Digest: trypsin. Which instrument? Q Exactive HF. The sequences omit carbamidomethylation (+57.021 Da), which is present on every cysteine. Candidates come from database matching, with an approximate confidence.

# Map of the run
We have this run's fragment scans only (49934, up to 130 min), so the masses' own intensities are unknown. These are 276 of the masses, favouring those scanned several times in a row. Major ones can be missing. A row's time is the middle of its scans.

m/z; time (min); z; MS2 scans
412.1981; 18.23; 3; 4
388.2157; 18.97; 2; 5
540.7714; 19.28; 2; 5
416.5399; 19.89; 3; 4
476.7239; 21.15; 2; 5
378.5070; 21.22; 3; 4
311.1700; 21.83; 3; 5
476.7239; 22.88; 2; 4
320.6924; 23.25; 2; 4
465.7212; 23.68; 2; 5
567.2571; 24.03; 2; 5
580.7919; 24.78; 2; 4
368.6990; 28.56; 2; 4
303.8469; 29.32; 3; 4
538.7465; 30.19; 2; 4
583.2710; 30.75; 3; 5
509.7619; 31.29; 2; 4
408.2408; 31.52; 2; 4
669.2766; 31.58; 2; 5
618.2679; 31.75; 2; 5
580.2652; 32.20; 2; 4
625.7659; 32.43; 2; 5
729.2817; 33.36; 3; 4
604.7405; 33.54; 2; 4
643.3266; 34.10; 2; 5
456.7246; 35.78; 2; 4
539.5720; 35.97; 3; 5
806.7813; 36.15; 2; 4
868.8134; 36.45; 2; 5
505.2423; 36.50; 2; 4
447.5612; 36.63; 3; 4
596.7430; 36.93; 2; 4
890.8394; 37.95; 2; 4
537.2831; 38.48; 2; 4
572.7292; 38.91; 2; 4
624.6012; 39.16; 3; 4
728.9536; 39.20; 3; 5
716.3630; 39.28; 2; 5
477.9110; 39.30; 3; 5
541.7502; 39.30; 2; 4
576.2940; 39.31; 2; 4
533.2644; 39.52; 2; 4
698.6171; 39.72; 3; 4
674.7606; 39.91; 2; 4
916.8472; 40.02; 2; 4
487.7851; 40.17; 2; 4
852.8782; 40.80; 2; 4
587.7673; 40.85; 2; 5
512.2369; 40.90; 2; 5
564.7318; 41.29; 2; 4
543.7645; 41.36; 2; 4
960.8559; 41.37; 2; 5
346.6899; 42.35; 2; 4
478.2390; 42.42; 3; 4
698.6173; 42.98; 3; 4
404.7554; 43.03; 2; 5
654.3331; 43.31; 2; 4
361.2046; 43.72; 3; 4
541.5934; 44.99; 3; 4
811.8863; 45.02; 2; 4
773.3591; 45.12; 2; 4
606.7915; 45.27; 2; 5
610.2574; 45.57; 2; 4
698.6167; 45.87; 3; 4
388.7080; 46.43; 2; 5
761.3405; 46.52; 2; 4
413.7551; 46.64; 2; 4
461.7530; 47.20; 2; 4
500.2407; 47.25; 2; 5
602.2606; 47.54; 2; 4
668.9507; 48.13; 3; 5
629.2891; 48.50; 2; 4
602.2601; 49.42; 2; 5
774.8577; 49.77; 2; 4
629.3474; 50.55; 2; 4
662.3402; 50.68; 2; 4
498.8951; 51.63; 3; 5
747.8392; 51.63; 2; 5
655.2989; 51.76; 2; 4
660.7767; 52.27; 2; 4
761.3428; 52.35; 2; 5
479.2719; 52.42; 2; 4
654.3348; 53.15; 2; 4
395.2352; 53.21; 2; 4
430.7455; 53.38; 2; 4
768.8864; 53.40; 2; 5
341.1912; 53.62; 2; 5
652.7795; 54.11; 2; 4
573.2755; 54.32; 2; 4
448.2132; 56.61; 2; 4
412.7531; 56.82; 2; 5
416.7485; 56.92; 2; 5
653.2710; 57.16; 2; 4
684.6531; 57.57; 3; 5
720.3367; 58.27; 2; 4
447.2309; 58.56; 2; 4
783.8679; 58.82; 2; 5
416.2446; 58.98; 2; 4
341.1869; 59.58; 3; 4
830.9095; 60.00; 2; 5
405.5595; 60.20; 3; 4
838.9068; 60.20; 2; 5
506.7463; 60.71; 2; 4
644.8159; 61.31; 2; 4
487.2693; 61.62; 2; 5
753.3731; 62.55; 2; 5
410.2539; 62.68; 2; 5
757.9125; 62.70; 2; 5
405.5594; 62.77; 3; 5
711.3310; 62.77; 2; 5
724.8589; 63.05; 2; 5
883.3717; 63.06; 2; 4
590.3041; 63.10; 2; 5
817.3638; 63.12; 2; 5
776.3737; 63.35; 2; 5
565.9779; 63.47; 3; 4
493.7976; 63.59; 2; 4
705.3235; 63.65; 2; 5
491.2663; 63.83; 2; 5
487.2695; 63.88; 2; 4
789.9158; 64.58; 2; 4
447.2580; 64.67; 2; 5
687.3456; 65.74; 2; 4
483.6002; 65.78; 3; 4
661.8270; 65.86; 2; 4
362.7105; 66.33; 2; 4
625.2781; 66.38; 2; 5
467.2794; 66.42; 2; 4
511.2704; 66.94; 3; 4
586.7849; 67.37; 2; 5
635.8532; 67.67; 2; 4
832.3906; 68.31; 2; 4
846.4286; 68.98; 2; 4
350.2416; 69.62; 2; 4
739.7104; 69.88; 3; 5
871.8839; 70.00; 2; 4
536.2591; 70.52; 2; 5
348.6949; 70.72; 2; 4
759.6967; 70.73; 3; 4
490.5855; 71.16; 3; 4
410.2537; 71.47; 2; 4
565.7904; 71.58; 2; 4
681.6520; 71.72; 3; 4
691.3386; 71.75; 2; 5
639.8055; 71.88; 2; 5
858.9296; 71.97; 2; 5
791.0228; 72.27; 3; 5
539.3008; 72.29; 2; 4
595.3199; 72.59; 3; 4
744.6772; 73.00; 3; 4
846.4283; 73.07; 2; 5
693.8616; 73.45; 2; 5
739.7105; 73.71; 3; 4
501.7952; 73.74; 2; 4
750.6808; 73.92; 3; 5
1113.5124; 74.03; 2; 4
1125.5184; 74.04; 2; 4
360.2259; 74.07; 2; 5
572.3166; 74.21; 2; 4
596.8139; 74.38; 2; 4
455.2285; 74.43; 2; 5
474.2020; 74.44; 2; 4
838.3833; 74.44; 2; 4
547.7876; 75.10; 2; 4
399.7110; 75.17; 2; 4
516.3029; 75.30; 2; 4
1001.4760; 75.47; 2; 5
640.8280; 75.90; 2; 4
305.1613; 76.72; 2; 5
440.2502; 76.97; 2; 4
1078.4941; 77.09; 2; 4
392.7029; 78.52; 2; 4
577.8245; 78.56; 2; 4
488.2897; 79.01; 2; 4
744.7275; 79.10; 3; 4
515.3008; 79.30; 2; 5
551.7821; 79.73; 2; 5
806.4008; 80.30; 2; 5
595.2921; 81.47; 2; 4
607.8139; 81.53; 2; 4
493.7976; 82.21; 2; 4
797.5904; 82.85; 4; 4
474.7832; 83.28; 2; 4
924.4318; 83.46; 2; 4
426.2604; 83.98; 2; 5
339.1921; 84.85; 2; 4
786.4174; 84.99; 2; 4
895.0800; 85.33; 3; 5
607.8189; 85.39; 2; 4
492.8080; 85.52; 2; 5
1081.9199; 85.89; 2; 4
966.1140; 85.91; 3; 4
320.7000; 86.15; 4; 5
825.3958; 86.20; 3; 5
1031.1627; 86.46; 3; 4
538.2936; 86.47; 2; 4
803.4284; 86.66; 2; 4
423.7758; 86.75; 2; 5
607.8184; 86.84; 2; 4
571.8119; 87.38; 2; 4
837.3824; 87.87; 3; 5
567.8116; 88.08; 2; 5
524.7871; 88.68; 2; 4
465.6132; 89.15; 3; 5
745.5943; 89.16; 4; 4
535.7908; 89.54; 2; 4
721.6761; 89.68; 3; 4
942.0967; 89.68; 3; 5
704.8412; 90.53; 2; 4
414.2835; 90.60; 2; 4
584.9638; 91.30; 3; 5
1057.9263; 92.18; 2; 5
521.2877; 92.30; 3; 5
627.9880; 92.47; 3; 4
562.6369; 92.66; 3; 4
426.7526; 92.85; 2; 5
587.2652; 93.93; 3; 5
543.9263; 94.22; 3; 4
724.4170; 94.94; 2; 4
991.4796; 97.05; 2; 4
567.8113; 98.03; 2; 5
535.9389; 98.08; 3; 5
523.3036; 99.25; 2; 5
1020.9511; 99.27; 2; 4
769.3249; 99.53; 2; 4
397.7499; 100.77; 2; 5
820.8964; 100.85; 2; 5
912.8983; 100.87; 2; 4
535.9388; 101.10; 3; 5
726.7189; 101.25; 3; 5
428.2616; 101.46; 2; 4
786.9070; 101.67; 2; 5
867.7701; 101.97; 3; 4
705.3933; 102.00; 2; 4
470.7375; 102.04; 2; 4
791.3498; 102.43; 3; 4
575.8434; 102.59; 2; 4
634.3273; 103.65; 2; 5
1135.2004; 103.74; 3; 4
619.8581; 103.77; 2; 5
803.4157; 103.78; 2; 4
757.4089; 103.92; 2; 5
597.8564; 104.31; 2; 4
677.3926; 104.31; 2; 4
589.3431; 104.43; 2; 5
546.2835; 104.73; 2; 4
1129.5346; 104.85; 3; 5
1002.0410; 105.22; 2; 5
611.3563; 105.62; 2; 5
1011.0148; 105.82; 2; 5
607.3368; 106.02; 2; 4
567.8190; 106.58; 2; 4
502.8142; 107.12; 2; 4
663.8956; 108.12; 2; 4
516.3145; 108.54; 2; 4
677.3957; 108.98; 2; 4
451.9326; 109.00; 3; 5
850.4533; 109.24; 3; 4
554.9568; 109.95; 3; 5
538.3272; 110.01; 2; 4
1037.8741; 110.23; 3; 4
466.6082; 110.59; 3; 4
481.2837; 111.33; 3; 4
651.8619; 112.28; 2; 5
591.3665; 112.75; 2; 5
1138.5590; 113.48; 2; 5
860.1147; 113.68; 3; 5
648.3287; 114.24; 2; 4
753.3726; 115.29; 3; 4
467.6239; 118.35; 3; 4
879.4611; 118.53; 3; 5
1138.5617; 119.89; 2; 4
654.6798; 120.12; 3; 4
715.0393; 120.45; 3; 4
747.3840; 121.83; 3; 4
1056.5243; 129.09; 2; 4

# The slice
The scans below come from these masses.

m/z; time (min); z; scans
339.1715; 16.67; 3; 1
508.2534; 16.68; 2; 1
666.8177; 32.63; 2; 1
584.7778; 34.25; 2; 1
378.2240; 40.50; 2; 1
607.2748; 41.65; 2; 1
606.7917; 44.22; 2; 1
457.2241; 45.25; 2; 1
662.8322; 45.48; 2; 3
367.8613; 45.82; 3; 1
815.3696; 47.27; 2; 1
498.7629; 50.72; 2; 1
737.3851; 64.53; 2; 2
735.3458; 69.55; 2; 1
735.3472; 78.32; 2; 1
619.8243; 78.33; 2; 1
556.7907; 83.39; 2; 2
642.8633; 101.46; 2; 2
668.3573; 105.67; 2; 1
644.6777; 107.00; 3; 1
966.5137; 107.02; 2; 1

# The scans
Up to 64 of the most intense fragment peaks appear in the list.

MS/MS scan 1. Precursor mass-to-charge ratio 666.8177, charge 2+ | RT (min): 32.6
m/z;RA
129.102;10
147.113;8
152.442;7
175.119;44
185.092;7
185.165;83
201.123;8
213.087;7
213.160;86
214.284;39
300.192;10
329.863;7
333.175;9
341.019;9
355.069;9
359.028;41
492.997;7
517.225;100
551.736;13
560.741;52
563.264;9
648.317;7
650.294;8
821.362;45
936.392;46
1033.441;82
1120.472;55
Proposed peptides:
- VLSPDGNSTEGEK 0.99
Peaks accounted for: 129.10 is y1-H2O | 147.11 is y1 | 185.09 is int(SP) | 185.17 is a2 | 201.12 is int(LS) | 213.09 is int(PD) | 213.16 is b2 | 300.19 is b3 | 333.18 is y3 | 517.23 is y10++ | 551.74 is y11-H2O++ | 560.74 is y11++ | 563.26 is y5 | 650.29 is y6 | 821.36 is y8 | 936.39 is y9 | 1033.44 is y10 | 1120.47 is y11

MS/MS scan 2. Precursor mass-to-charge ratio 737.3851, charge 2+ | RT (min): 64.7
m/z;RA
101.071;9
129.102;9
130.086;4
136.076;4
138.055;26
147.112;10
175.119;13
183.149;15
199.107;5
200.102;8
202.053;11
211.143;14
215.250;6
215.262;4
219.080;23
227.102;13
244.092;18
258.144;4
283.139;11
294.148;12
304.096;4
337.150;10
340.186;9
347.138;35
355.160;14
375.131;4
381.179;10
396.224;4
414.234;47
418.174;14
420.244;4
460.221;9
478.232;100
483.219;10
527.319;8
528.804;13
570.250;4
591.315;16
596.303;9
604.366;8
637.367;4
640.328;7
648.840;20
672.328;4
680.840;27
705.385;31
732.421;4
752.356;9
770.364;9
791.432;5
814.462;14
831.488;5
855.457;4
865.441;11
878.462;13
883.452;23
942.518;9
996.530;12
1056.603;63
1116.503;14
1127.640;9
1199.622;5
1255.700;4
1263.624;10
Proposed peptides:
- LPEQQSSLLPSM[Oxidation]K 0.99
Peaks accounted for: 101.07 is imm(Q) | 129.10 is y1-H2O | 130.09 is y1-NH3 | 147.11 is y1 | 183.15 is a2 | 211.14 is b2 | 294.15 is y2 | 337.15 is int(PEQ-H2O) | 340.19 is b3 | 355.16 is int(PEQ) | 381.18 is y3 | 414.23 is y4-CH4SO | 460.22 is y4-H2O | 478.23 is y4 | 483.22 is int(PEQQ) | 527.32 is y5-CH4SO | 570.25 is int(PEQQS) | 591.32 is y5 | 596.30 is b5 | 648.84 is y12-CH4SO++ | 672.33 is y12-NH3++ | 680.84 is y12++ | 705.39 is parent-CH4SO++ | 752.36 is b7-H2O | 770.36 is b7 | 791.43 is y7 | 814.46 is y8-CH4SO | 855.46 is a8 | 865.44 is b8-H2O | 878.46 is y8 | 883.45 is b8 | 942.52 is y9-CH4SO | 996.53 is b9 | 1199.62 is y11-CH4SO | 1263.62 is y11

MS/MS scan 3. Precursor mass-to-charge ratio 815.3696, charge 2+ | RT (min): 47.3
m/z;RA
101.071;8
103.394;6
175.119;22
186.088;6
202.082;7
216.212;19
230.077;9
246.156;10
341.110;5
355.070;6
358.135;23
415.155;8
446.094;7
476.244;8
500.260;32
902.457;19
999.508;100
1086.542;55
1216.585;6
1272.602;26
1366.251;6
Proposed peptides:
- NDQGESPPSEITEAR 0.99
Peaks accounted for: 101.07 is imm(Q) | 175.12 is y1 | 186.09 is int(QG) | 202.08 is a2 | 230.08 is b2 | 246.16 is y2 | 341.11 is b3-NH3 | 358.14 is b3 | 415.16 is b4 | 476.24 is y4 | 500.26 is y9++ | 902.46 is y8 | 999.51 is y9 | 1086.54 is y10 | 1272.60 is y12

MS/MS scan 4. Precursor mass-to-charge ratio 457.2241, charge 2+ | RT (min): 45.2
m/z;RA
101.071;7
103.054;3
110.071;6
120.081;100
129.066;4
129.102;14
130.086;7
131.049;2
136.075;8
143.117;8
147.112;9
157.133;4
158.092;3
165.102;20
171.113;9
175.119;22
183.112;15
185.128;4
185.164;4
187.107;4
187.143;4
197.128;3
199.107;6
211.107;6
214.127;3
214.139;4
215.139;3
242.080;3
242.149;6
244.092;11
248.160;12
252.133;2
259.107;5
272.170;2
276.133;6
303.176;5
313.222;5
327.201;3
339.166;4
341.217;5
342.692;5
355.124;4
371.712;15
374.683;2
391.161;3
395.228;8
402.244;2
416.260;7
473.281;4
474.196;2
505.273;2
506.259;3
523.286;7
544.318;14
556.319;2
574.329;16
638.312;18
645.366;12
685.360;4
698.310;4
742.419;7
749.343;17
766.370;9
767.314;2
Proposed peptides:
- FQDQFTK 0.99
Peaks accounted for: 101.07 is imm(Q) | 120.08 is imm(F) | 129.10 is y1-H2O | 130.09 is y1-NH3 | 147.11 is y1 | 244.09 is int(QD) | 248.16 is y2 | 259.11 is b2-NH3 | 276.13 is b2 | 374.68 is y6-H2O++ | 391.16 is b3 | 395.23 is y3 | 505.27 is y4-H2O | 506.26 is y4-NH3 | 523.29 is y4 | 638.31 is y5 | 749.34 is y6-NH3 | 766.37 is y6

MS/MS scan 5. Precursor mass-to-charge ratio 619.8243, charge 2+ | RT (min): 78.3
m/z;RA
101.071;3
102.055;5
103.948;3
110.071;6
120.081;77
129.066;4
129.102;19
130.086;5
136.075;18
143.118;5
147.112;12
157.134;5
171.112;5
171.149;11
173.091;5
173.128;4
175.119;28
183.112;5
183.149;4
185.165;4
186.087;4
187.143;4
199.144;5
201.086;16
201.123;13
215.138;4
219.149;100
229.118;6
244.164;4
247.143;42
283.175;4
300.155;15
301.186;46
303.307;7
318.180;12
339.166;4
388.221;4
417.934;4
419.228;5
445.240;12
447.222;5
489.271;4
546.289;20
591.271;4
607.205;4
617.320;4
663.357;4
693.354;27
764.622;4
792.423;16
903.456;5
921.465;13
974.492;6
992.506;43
Proposed peptides:
- FVAEVFTGSPGK 0.99
Peaks accounted for: 102.06 is imm(E) | 120.08 is imm(F) | 129.10 is y1-H2O | 130.09 is y1-NH3 | 143.12 is int(VA-CO) | 147.11 is y1 | 171.11 is int(VA) | 173.09 is int(AE-CO) | 201.09 is int(AE) | 201.12 is int(EV-CO) | 219.15 is a2 | 229.12 is int(EV) | 247.14 is b2 | 283.18 is y3-H2O | 300.16 is int(VAE) | 301.19 is y3 | 318.18 is b3 | 388.22 is y4 | 419.23 is a4 | 445.24 is y5 | 447.22 is b4 | 546.29 is b5 | 693.35 is b6 | 792.42 is y8 | 903.46 is y9-H2O | 921.47 is y9 | 974.49 is y10-H2O | 992.51 is y10

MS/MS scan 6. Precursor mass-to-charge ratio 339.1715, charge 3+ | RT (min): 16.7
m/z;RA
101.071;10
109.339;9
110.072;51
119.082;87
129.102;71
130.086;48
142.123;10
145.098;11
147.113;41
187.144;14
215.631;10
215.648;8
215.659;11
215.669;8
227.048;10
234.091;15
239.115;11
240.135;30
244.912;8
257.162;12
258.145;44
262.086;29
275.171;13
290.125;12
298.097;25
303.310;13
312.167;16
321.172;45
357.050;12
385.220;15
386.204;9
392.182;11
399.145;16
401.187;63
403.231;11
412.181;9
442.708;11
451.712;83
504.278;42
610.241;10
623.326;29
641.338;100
Proposed peptides:
- ITCHTQQK 0.99
Peaks accounted for: 101.07 is imm(Q) | 110.07 is imm(H) | 129.10 is y1-H2O | 130.09 is y1-NH3 | 147.11 is y1 | 187.14 is a2 | 234.09 is int(TC-CO) | 239.12 is int(HT) | 257.16 is y2-H2O | 258.15 is y2-NH3 | 262.09 is int(TC) | 275.17 is y2 | 298.10 is int(CH) | 312.17 is y5-H2O++ | 321.17 is y5++ | 385.22 is y3-H2O | 386.20 is y3-NH3 | 392.18 is y6-H2O++ | 399.15 is int(TCH) | 401.19 is y6++ | 403.23 is y3 | 442.71 is y7-H2O++ | 451.71 is y7++ | 504.28 is y4 | 623.33 is y5-H2O | 641.34 is y5

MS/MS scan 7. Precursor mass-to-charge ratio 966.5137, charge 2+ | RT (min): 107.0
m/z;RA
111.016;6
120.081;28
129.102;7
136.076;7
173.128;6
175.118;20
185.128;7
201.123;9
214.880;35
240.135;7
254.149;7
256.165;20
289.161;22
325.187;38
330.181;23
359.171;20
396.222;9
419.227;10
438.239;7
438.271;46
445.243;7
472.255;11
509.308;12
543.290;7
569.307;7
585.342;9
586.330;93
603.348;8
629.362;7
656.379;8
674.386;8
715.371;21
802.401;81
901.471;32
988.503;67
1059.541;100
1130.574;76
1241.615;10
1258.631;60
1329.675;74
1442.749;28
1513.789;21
Proposed peptides:
- FSIAALAQAASVSEPTVNR 0.99
Peaks accounted for: 120.08 is imm(F) | 173.13 is int(SI-CO) | 175.12 is y1 | 185.13 is int(IA) | 201.12 is int(SI) | 256.17 is int(IAA) | 289.16 is y2 | 330.18 is b3-H2O | 419.23 is b4 | 472.26 is b5-H2O | 569.31 is y5-NH3 | 585.34 is b6-H2O | 586.33 is y5 | 603.35 is b6 | 656.38 is b7-H2O | 674.39 is b7 | 715.37 is y6 | 802.40 is y7 | 901.47 is y8 | 988.50 is y9 | 1059.54 is y10 | 1130.57 is y11 | 1241.62 is y12-NH3 | 1258.63 is y12 | 1329.68 is y13 | 1442.75 is y14 | 1513.79 is y15

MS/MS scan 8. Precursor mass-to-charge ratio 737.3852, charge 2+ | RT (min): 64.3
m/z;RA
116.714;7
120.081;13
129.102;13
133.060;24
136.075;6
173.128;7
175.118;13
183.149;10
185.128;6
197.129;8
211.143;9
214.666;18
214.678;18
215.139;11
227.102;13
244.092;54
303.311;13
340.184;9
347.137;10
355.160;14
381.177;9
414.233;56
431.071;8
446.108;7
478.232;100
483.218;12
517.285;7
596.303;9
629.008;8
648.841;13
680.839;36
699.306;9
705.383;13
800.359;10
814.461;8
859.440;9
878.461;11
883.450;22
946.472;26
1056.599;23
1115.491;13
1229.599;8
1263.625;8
The same precursor as scan 2 and at about the same time. Shared peaks include scan 2's b3, b5, b8, y3, y4, y8, y11 and y12++.
Proposed peptides:
- LPEQQSSLLPSM[Oxidation]K 0.99
Peaks accounted for: 129.10 is y1-H2O | 183.15 is a2 | 211.14 is b2 | 340.18 is b3 | 355.16 is int(PEQ) | 381.18 is y3 | 414.23 is y4-CH4SO | 478.23 is y4 | 483.22 is int(PEQQ) | 596.30 is b5 | 648.84 is y12-CH4SO++ | 680.84 is y12++ | 705.38 is parent-CH4SO++ | 814.46 is y8-CH4SO | 878.46 is y8 | 883.45 is b8 | 1263.63 is y11

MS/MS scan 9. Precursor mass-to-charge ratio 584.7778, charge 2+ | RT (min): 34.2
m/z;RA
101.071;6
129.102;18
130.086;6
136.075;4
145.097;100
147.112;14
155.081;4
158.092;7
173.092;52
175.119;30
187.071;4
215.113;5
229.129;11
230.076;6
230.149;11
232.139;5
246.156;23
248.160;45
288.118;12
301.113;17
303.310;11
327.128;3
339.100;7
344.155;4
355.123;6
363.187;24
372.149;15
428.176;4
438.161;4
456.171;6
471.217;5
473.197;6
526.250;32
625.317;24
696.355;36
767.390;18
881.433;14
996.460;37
Proposed peptides:
- TADNAAVYDTK 0.99
Peaks accounted for: 129.10 is y1-H2O | 130.09 is y1-NH3 | 136.08 is imm(Y) | 145.10 is a2 | 147.11 is y1 | 155.08 is b2-H2O | 173.09 is b2 | 187.07 is int(AD) | 230.08 is int(DN) | 230.15 is y2-H2O | 248.16 is y2 | 288.12 is b3 | 301.11 is int(ADN) | 363.19 is y3 | 372.15 is int(ADNA) | 456.17 is b5-NH3 | 473.20 is b5 | 526.25 is y4 | 625.32 is y5 | 696.36 is y6 | 767.39 is y7 | 881.43 is y8 | 996.46 is y9

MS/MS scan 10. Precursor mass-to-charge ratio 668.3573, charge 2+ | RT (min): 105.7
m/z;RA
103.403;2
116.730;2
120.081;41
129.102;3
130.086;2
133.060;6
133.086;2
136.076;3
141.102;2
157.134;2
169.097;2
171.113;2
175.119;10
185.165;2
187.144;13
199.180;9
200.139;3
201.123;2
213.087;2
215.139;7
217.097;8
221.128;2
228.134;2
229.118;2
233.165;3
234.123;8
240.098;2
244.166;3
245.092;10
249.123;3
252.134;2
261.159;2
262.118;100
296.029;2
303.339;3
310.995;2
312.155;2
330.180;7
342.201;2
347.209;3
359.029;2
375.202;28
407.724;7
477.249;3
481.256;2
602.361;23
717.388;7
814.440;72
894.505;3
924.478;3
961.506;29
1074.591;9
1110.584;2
Proposed peptides:
- FNIFPN[Deamidated]GSLGIR 0.99
Peaks accounted for: 120.08 is imm(F) | 171.11 is int(LG) | 175.12 is y1 | 200.14 is int(NI-CO) | 201.12 is int(SL) | 213.09 is int(PN[Deamidated]) | 228.13 is int(NI) | 233.17 is int(IF-CO) | 234.12 is a2 | 245.09 is b2-NH3 | 261.16 is int(IF) | 262.12 is b2 | 347.21 is a3 | 375.20 is b3 | 407.72 is y8++ | 481.26 is y9++ | 602.36 is y6 | 717.39 is y7 | 814.44 is y8 | 961.51 is y9 | 1074.59 is y10

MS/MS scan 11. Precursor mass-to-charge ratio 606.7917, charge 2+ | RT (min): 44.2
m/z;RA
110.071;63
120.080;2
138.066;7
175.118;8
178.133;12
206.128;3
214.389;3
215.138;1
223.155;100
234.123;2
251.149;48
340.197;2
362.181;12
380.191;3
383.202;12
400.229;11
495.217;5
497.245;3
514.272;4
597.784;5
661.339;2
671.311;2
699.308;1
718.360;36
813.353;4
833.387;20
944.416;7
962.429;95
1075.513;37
Proposed peptides:
- HIEDGFNPGAR 0.99
Peaks accounted for: 110.07 is imm(H) | 120.08 is imm(F) | 175.12 is y1 | 223.16 is a2 | 251.15 is b2 | 362.18 is b3-H2O | 380.19 is b3 | 383.20 is y4-NH3 | 400.23 is y4 | 495.22 is b4 | 497.25 is y5-NH3 | 514.27 is y5 | 597.78 is parent-H2O++ | 661.34 is y6 | 671.31 is a6 | 699.31 is b6 | 718.36 is y7 | 813.35 is b7 | 833.39 is y8 | 944.42 is y9-H2O | 962.43 is y9 | 1075.51 is y10

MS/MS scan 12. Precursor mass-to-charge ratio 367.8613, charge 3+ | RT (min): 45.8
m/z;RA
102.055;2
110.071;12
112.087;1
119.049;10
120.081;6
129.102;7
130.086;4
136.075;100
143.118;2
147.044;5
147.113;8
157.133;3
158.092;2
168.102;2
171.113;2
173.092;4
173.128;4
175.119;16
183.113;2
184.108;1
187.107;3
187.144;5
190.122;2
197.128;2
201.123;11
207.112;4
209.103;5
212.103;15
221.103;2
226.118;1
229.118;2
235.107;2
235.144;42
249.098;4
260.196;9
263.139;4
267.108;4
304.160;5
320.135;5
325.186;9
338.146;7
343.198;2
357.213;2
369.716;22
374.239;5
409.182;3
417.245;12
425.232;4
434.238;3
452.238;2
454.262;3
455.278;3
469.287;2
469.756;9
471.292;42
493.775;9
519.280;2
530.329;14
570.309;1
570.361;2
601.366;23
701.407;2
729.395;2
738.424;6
Proposed peptides:
- YAEHALLER 0.99
Peaks accounted for: 102.06 is imm(E) | 110.07 is imm(H) | 112.09 is imm(R-NH3) | 136.08 is imm(Y) | 158.09 is y1-NH3 | 175.12 is y1 | 207.11 is a2 | 209.10 is int(HA) | 235.11 is b2 | 249.10 is int(EH-H2O) | 267.11 is int(EH) | 304.16 is y2 | 320.14 is int(AEH-H2O) | 338.15 is int(AEH) | 369.72 is y6++ | 409.18 is int(AEHA) | 417.25 is y3 | 425.23 is y7-H2O++ | 434.24 is y7++ | 469.76 is y8++ | 530.33 is y4 | 601.37 is y5 | 738.42 is y6

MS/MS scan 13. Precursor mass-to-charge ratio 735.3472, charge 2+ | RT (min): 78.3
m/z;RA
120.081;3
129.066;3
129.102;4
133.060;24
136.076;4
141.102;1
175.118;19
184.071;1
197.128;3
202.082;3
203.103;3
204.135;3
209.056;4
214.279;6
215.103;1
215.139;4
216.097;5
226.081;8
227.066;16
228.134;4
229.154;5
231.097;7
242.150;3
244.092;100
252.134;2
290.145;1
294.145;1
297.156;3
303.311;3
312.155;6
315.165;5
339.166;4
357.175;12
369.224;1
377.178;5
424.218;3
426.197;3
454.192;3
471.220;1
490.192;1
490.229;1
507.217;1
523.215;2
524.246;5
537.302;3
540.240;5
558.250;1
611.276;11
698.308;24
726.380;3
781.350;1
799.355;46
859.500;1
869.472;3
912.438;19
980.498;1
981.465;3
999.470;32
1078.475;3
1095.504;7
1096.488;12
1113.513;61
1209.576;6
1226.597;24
Proposed peptides:
- DQINSLTSSFSDR 0.99
Peaks accounted for: 120.08 is imm(F) | 175.12 is y1 | 184.07 is int(NS-H2O) | 197.13 is int(LT-H2O) | 202.08 is int(NS) | 215.14 is int(LT) | 216.10 is a2 | 226.08 is b2-H2O | 227.07 is b2-NH3 | 228.13 is int(IN) | 242.15 is int(QI) | 244.09 is b2 | 290.15 is y2 | 297.16 is int(INS-H2O) | 315.17 is int(INS) | 339.17 is b3-H2O | 357.18 is b3 | 377.18 is y3 | 454.19 is b4-NH3 | 471.22 is b4 | 507.22 is y4-NH3 | 524.25 is y4 | 540.24 is b5-H2O | 558.25 is b5 | 611.28 is y5 | 698.31 is y6 | 781.35 is y7-H2O | 799.36 is y7 | 912.44 is y8 | 981.47 is y9-H2O | 999.47 is y9 | 1095.50 is y10-H2O | 1096.49 is y10-NH3 | 1113.51 is y10 | 1209.58 is y11-NH3 | 1226.60 is y11

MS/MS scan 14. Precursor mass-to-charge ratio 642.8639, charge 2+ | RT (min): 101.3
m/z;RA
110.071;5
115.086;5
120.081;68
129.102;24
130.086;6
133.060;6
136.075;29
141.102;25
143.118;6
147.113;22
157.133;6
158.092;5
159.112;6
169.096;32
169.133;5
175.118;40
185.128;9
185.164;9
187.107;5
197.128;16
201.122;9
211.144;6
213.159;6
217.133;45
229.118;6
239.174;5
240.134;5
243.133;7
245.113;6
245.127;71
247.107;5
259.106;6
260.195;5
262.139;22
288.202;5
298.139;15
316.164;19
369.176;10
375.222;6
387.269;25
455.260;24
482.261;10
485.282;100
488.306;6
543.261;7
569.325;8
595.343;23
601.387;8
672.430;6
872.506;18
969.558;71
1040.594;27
Proposed peptides:
- FPAPAEALLIDK 0.99
Peaks accounted for: 120.08 is imm(F) | 129.10 is y1-H2O | 130.09 is y1-NH3 | 141.10 is int(PA-CO) | 147.11 is y1 | 157.13 is int(AL-CO) | 169.10 is int(PA) | 185.13 is int(AL) | 201.12 is int(ID-CO) | 217.13 is a2 | 229.12 is int(ID) | 240.13 is int(APA) | 245.11 is y2-NH3 | 245.13 is b2 | 262.14 is y2 | 298.14 is int(PAE) | 316.16 is b3 | 369.18 is int(APAE) | 375.22 is y3 | 482.26 is int(PAEAL) | 485.28 is y9++ | 488.31 is y4 | 569.33 is y11++ | 595.34 is int(PAEALL) | 601.39 is y5 | 672.43 is y6 | 872.51 is y8 | 969.56 is y9 | 1040.59 is y10

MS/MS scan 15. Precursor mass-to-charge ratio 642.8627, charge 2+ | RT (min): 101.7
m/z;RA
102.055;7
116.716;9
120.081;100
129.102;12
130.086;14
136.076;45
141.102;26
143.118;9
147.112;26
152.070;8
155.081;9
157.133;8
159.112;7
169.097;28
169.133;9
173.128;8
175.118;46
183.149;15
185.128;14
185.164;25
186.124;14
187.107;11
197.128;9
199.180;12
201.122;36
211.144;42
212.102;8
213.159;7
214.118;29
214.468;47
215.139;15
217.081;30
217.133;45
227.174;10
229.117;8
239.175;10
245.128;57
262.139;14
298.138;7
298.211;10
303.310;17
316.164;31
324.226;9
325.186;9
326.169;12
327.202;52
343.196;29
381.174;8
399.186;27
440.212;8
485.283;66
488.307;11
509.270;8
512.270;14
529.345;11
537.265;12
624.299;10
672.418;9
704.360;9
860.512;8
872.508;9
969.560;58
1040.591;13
The same precursor as scan 14 and at about the same time. Shared peaks include that scan's b3, y1, y2, y4, y8, y9, y9++ and y10.
Proposed peptides:
- FPAPAEALLIDK 0.99
Peaks accounted for: 102.06 is imm(E) | 120.08 is imm(F) | 129.10 is y1-H2O | 130.09 is y1-NH3 | 147.11 is y1 | 217.13 is a2 | 245.13 is b2 | 262.14 is y2 | 298.14 is int(PAE) | 298.21 is int(ALL) | 316.16 is b3 | 485.28 is y9++ | 488.31 is y4 | 537.27 is int(PAPAEA) | 872.51 is y8 | 969.56 is y9 | 1040.59 is y10

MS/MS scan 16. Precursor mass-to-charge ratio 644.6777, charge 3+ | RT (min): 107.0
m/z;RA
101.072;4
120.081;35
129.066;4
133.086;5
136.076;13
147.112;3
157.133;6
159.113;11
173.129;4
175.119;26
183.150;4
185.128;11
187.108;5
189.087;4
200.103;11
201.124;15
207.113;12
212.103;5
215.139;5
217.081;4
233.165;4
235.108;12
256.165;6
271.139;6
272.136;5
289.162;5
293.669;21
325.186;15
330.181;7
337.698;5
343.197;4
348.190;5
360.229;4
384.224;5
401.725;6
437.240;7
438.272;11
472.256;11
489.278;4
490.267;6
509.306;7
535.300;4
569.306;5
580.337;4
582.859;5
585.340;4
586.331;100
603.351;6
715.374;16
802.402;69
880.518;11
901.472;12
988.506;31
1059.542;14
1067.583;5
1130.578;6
The same neutral mass as scan 7, in a different charge state and at about the same time. Shared peaks include scan 7's y2, y5, y6, y7, y8, y9, y10 and y11.
Proposed peptides:
- FSIAALAQAASVSEPTVNR 0.99
Peaks accounted for: 101.07 is imm(Q) | 120.08 is imm(F) | 157.13 is int(IA-CO) | 159.11 is int(SV-CO) | 173.13 is int(SI-CO) | 175.12 is y1 | 185.13 is int(IA) | 187.11 is int(SV) | 189.09 is int(SE-CO) | 200.10 is int(AQ) | 201.12 is int(SI) | 207.11 is a2 | 217.08 is int(SE) | 235.11 is b2 | 256.17 is int(IAA) | 271.14 is int(AQA) | 272.14 is y2-NH3 | 289.16 is y2 | 293.67 is y5++ | 330.18 is b3-H2O | 343.20 is int(SIAA) | 348.19 is b3 | 384.22 is int(ALAQ) | 472.26 is b5-H2O | 489.28 is y4 | 490.27 is b5 | 569.31 is y5-NH3 | 585.34 is b6-H2O | 586.33 is y5 | 603.35 is b6 | 715.37 is y6 | 802.40 is y7 | 901.47 is y8 | 988.51 is y9 | 1059.54 is y10 | 1130.58 is y11

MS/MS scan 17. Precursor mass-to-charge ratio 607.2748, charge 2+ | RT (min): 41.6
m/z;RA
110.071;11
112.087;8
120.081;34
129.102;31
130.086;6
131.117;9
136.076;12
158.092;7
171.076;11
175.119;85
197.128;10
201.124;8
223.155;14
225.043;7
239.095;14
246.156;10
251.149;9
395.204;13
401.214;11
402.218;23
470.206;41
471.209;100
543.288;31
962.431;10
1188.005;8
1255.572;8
Proposed peptides: unknown

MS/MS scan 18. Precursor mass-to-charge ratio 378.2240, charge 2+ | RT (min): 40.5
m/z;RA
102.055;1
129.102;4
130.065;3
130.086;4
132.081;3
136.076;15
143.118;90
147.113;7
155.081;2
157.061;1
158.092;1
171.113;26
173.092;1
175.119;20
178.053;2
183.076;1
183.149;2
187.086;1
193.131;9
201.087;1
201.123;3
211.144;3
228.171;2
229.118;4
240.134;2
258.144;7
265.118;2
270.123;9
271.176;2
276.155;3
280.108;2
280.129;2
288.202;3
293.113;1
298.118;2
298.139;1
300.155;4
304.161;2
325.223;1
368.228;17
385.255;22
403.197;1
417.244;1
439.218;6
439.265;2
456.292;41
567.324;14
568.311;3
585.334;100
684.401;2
Proposed peptides:
- AVEAPLR 0.99
Peaks accounted for: 102.06 is imm(E) | 143.12 is a2 | 158.09 is y1-NH3 | 171.11 is b2 | 173.09 is int(EA-CO) | 175.12 is y1 | 183.08 is int(EA-H2O) | 183.15 is int(PL-CO) | 201.09 is int(EA) | 201.12 is int(VE-CO) | 211.14 is int(PL) | 229.12 is int(VE) | 271.18 is y2-NH3 | 280.13 is int(EAP-H2O) | 288.20 is y2 | 298.14 is int(EAP) | 300.16 is b3 | 368.23 is y3-NH3 | 385.26 is y3 | 439.27 is y4-NH3 | 456.29 is y4 | 567.32 is y5-H2O | 568.31 is y5-NH3 | 585.33 is y5 | 684.40 is y6

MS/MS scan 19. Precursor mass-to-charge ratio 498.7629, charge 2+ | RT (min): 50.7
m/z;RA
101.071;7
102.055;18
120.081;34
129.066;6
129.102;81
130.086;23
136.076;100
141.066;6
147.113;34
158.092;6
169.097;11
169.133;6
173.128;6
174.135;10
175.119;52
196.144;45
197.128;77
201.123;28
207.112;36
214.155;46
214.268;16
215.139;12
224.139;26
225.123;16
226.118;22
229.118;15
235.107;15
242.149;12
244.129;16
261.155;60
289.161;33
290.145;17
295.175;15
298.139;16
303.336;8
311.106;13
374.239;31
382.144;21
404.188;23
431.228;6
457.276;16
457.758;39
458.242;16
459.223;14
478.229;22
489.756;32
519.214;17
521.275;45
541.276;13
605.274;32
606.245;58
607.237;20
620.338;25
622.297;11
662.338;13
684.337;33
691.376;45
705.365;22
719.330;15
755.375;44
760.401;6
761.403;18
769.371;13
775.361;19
Proposed peptides:
- QLAYM[Oxidation]INK 0.99
Peaks accounted for: 101.07 is a1 | 129.10 is y1-H2O | 130.09 is y1-NH3 | 136.08 is imm(Y) | 147.11 is y1 | 214.16 is a2 | 224.14 is b2-H2O | 225.12 is b2-NH3 | 242.15 is b2 | 244.13 is y2-NH3 | 261.16 is y2 | 295.18 is b3-H2O | 374.24 is y3 | 382.14 is int(AYM[Oxidation]) | 457.28 is y4-CH4SO | 458.24 is b4-H2O | 459.22 is b4-NH3 | 489.76 is parent-H2O++ | 521.28 is y4 | 605.27 is b5-H2O | 620.34 is y5-CH4SO | 684.34 is y5 | 691.38 is y6-CH4SO | 755.38 is y6

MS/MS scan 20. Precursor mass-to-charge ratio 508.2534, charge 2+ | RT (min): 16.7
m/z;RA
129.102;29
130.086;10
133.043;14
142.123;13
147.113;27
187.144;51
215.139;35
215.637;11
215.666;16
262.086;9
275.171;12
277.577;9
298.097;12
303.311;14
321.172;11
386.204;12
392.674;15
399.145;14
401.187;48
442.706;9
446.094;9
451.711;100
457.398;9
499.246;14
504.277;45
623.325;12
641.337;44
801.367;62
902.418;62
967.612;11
Same neutral mass as scan 6, at another charge and at about the same time. Shared peaks include that scan's y1, y2, y4, y5, y5++, y6++ and y7++.
Proposed peptides:
- ITCHTQQK 0.99
Peaks accounted for: 129.10 is y1-H2O | 130.09 is y1-NH3 | 133.04 is imm(C(cam)) | 147.11 is y1 | 187.14 is a2 | 215.14 is b2 | 262.09 is int(TC) | 275.17 is y2 | 298.10 is int(CH) | 321.17 is y5++ | 386.20 is y3-NH3 | 392.67 is y6-NH3++ | 399.15 is int(TCH) | 401.19 is y6++ | 442.71 is y7-H2O++ | 451.71 is y7++ | 499.25 is parent-H2O++ | 504.28 is y4 | 623.33 is y5-H2O | 641.34 is y5 | 801.37 is y6 | 902.42 is y7

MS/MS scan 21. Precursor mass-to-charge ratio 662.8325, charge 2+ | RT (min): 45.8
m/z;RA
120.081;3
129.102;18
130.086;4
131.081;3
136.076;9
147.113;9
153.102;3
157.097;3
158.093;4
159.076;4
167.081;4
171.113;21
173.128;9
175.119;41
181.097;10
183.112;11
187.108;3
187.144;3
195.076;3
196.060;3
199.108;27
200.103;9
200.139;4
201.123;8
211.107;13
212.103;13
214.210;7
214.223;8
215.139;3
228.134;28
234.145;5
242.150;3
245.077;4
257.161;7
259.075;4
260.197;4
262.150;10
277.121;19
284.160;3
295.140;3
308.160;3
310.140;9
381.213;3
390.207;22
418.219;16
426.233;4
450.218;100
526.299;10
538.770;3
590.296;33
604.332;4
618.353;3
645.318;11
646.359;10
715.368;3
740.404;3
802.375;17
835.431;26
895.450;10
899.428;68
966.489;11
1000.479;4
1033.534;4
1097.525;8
Proposed peptides:
- LNPTPPDPM[Oxidation]QAK 0.99
Peaks accounted for: 129.10 is y1-H2O | 130.09 is y1-NH3 | 147.11 is y1 | 171.11 is int(PT-CO) | 181.10 is int(PT-H2O) | 199.11 is int(PT) | 200.10 is int(QA) | 200.14 is a2 | 201.12 is y2-NH3 | 211.11 is b2-NH3 | 212.10 is int(NP) | 228.13 is b2 | 308.16 is b3-NH3 | 310.14 is int(PPD) | 418.22 is y8-CH4SO++ | 426.23 is b4 | 450.22 is y8++ | 526.30 is y5-CH4SO | 590.30 is y5 | 802.38 is y7 | 835.43 is y8-CH4SO | 899.43 is y8 | 1000.48 is y9 | 1033.53 is y10-CH4SO | 1097.53 is y10

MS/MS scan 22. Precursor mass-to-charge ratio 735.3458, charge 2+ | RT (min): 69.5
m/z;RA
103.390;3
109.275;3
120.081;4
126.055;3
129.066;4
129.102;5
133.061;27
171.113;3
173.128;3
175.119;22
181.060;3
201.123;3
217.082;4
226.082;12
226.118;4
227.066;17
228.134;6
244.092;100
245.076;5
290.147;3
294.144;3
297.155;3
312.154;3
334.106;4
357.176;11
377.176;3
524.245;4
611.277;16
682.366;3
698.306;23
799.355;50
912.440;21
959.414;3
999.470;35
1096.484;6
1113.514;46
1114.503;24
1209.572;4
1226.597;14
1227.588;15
Same precursor as scan 13, but 9 min earlier. Shared peaks include scan 13's y4, y5, y6, y7, y8, y9, y10 and y11.
Proposed peptides:
- DQINSLTSSFSDR 0.99
Peaks accounted for: 120.08 is imm(F) | 173.13 is int(SL-CO) | 175.12 is y1 | 201.12 is int(SL) | 226.08 is b2-H2O | 227.07 is b2-NH3 | 228.13 is int(IN) | 244.09 is b2 | 290.15 is y2 | 357.18 is b3 | 377.18 is y3 | 524.25 is y4 | 611.28 is y5 | 698.31 is y6 | 799.36 is y7 | 912.44 is y8 | 999.47 is y9 | 1096.48 is y10-NH3 | 1113.51 is y10 | 1209.57 is y11-NH3 | 1226.60 is y11

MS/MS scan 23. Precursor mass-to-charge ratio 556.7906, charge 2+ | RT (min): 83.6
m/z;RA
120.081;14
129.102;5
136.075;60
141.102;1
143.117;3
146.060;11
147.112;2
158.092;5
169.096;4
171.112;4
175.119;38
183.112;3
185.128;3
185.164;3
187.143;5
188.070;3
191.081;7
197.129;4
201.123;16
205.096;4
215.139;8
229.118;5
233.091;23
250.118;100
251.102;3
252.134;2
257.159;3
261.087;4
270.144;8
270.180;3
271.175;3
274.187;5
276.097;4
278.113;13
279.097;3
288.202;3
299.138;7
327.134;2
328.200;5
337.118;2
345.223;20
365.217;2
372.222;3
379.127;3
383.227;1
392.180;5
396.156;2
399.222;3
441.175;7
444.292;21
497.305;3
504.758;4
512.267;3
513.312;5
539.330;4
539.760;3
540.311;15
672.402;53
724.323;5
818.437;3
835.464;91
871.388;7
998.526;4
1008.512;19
Proposed peptides:
- NYYDLVAVR 0.99
Peaks accounted for: 136.08 is imm(Y) | 143.12 is int(VA-CO) | 158.09 is y1-NH3 | 171.11 is int(VA) | 175.12 is y1 | 201.12 is int(DL-CO) | 229.12 is int(DL) | 250.12 is a2 | 251.10 is int(YD-CO) | 257.16 is y2-NH3 | 261.09 is b2-NH3 | 270.18 is int(VAV) | 274.19 is y2 | 278.11 is b2 | 279.10 is int(YD) | 299.14 is int(YY-CO) | 327.13 is int(YY) | 328.20 is y3-NH3 | 345.22 is y3 | 392.18 is int(YDL) | 399.22 is int(DLVA) | 441.18 is b3 | 444.29 is y4 | 672.40 is y6 | 818.44 is y7-NH3 | 835.46 is y7 | 998.53 is y8

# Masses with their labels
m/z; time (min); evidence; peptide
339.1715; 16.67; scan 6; ITCHTQQK
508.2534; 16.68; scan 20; ITCHTQQK
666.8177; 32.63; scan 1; VLSPDGNSTEGEK
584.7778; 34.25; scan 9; TADNAAVYDTK
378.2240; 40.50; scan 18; AVEAPLR
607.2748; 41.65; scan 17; not assigned
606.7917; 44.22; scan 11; HIEDGFNPGAR
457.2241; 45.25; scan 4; FQDQFTK
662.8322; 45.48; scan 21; LNPTPPDPM[Oxidation]QAK
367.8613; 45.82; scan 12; YAEHALLER
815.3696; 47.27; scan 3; NDQGESPPSEITEAR
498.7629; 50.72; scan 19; QLAYM[Oxidation]INK
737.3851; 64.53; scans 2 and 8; LPEQQSSLLPSM[Oxidation]K
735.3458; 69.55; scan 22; DQINSLTSSFSDR
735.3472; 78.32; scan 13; DQINSLTSSFSDR
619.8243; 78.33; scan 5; FVAEVFTGSPGK
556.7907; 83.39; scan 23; NYYDLVAVR
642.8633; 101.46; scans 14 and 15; FPAPAEALLIDK
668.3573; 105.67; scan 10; FNIFPN[Deamidated]GSLGIR
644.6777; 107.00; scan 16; FSIAALAQAASVSEPTVNR
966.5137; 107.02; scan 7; FSIAALAQAASVSEPTVNR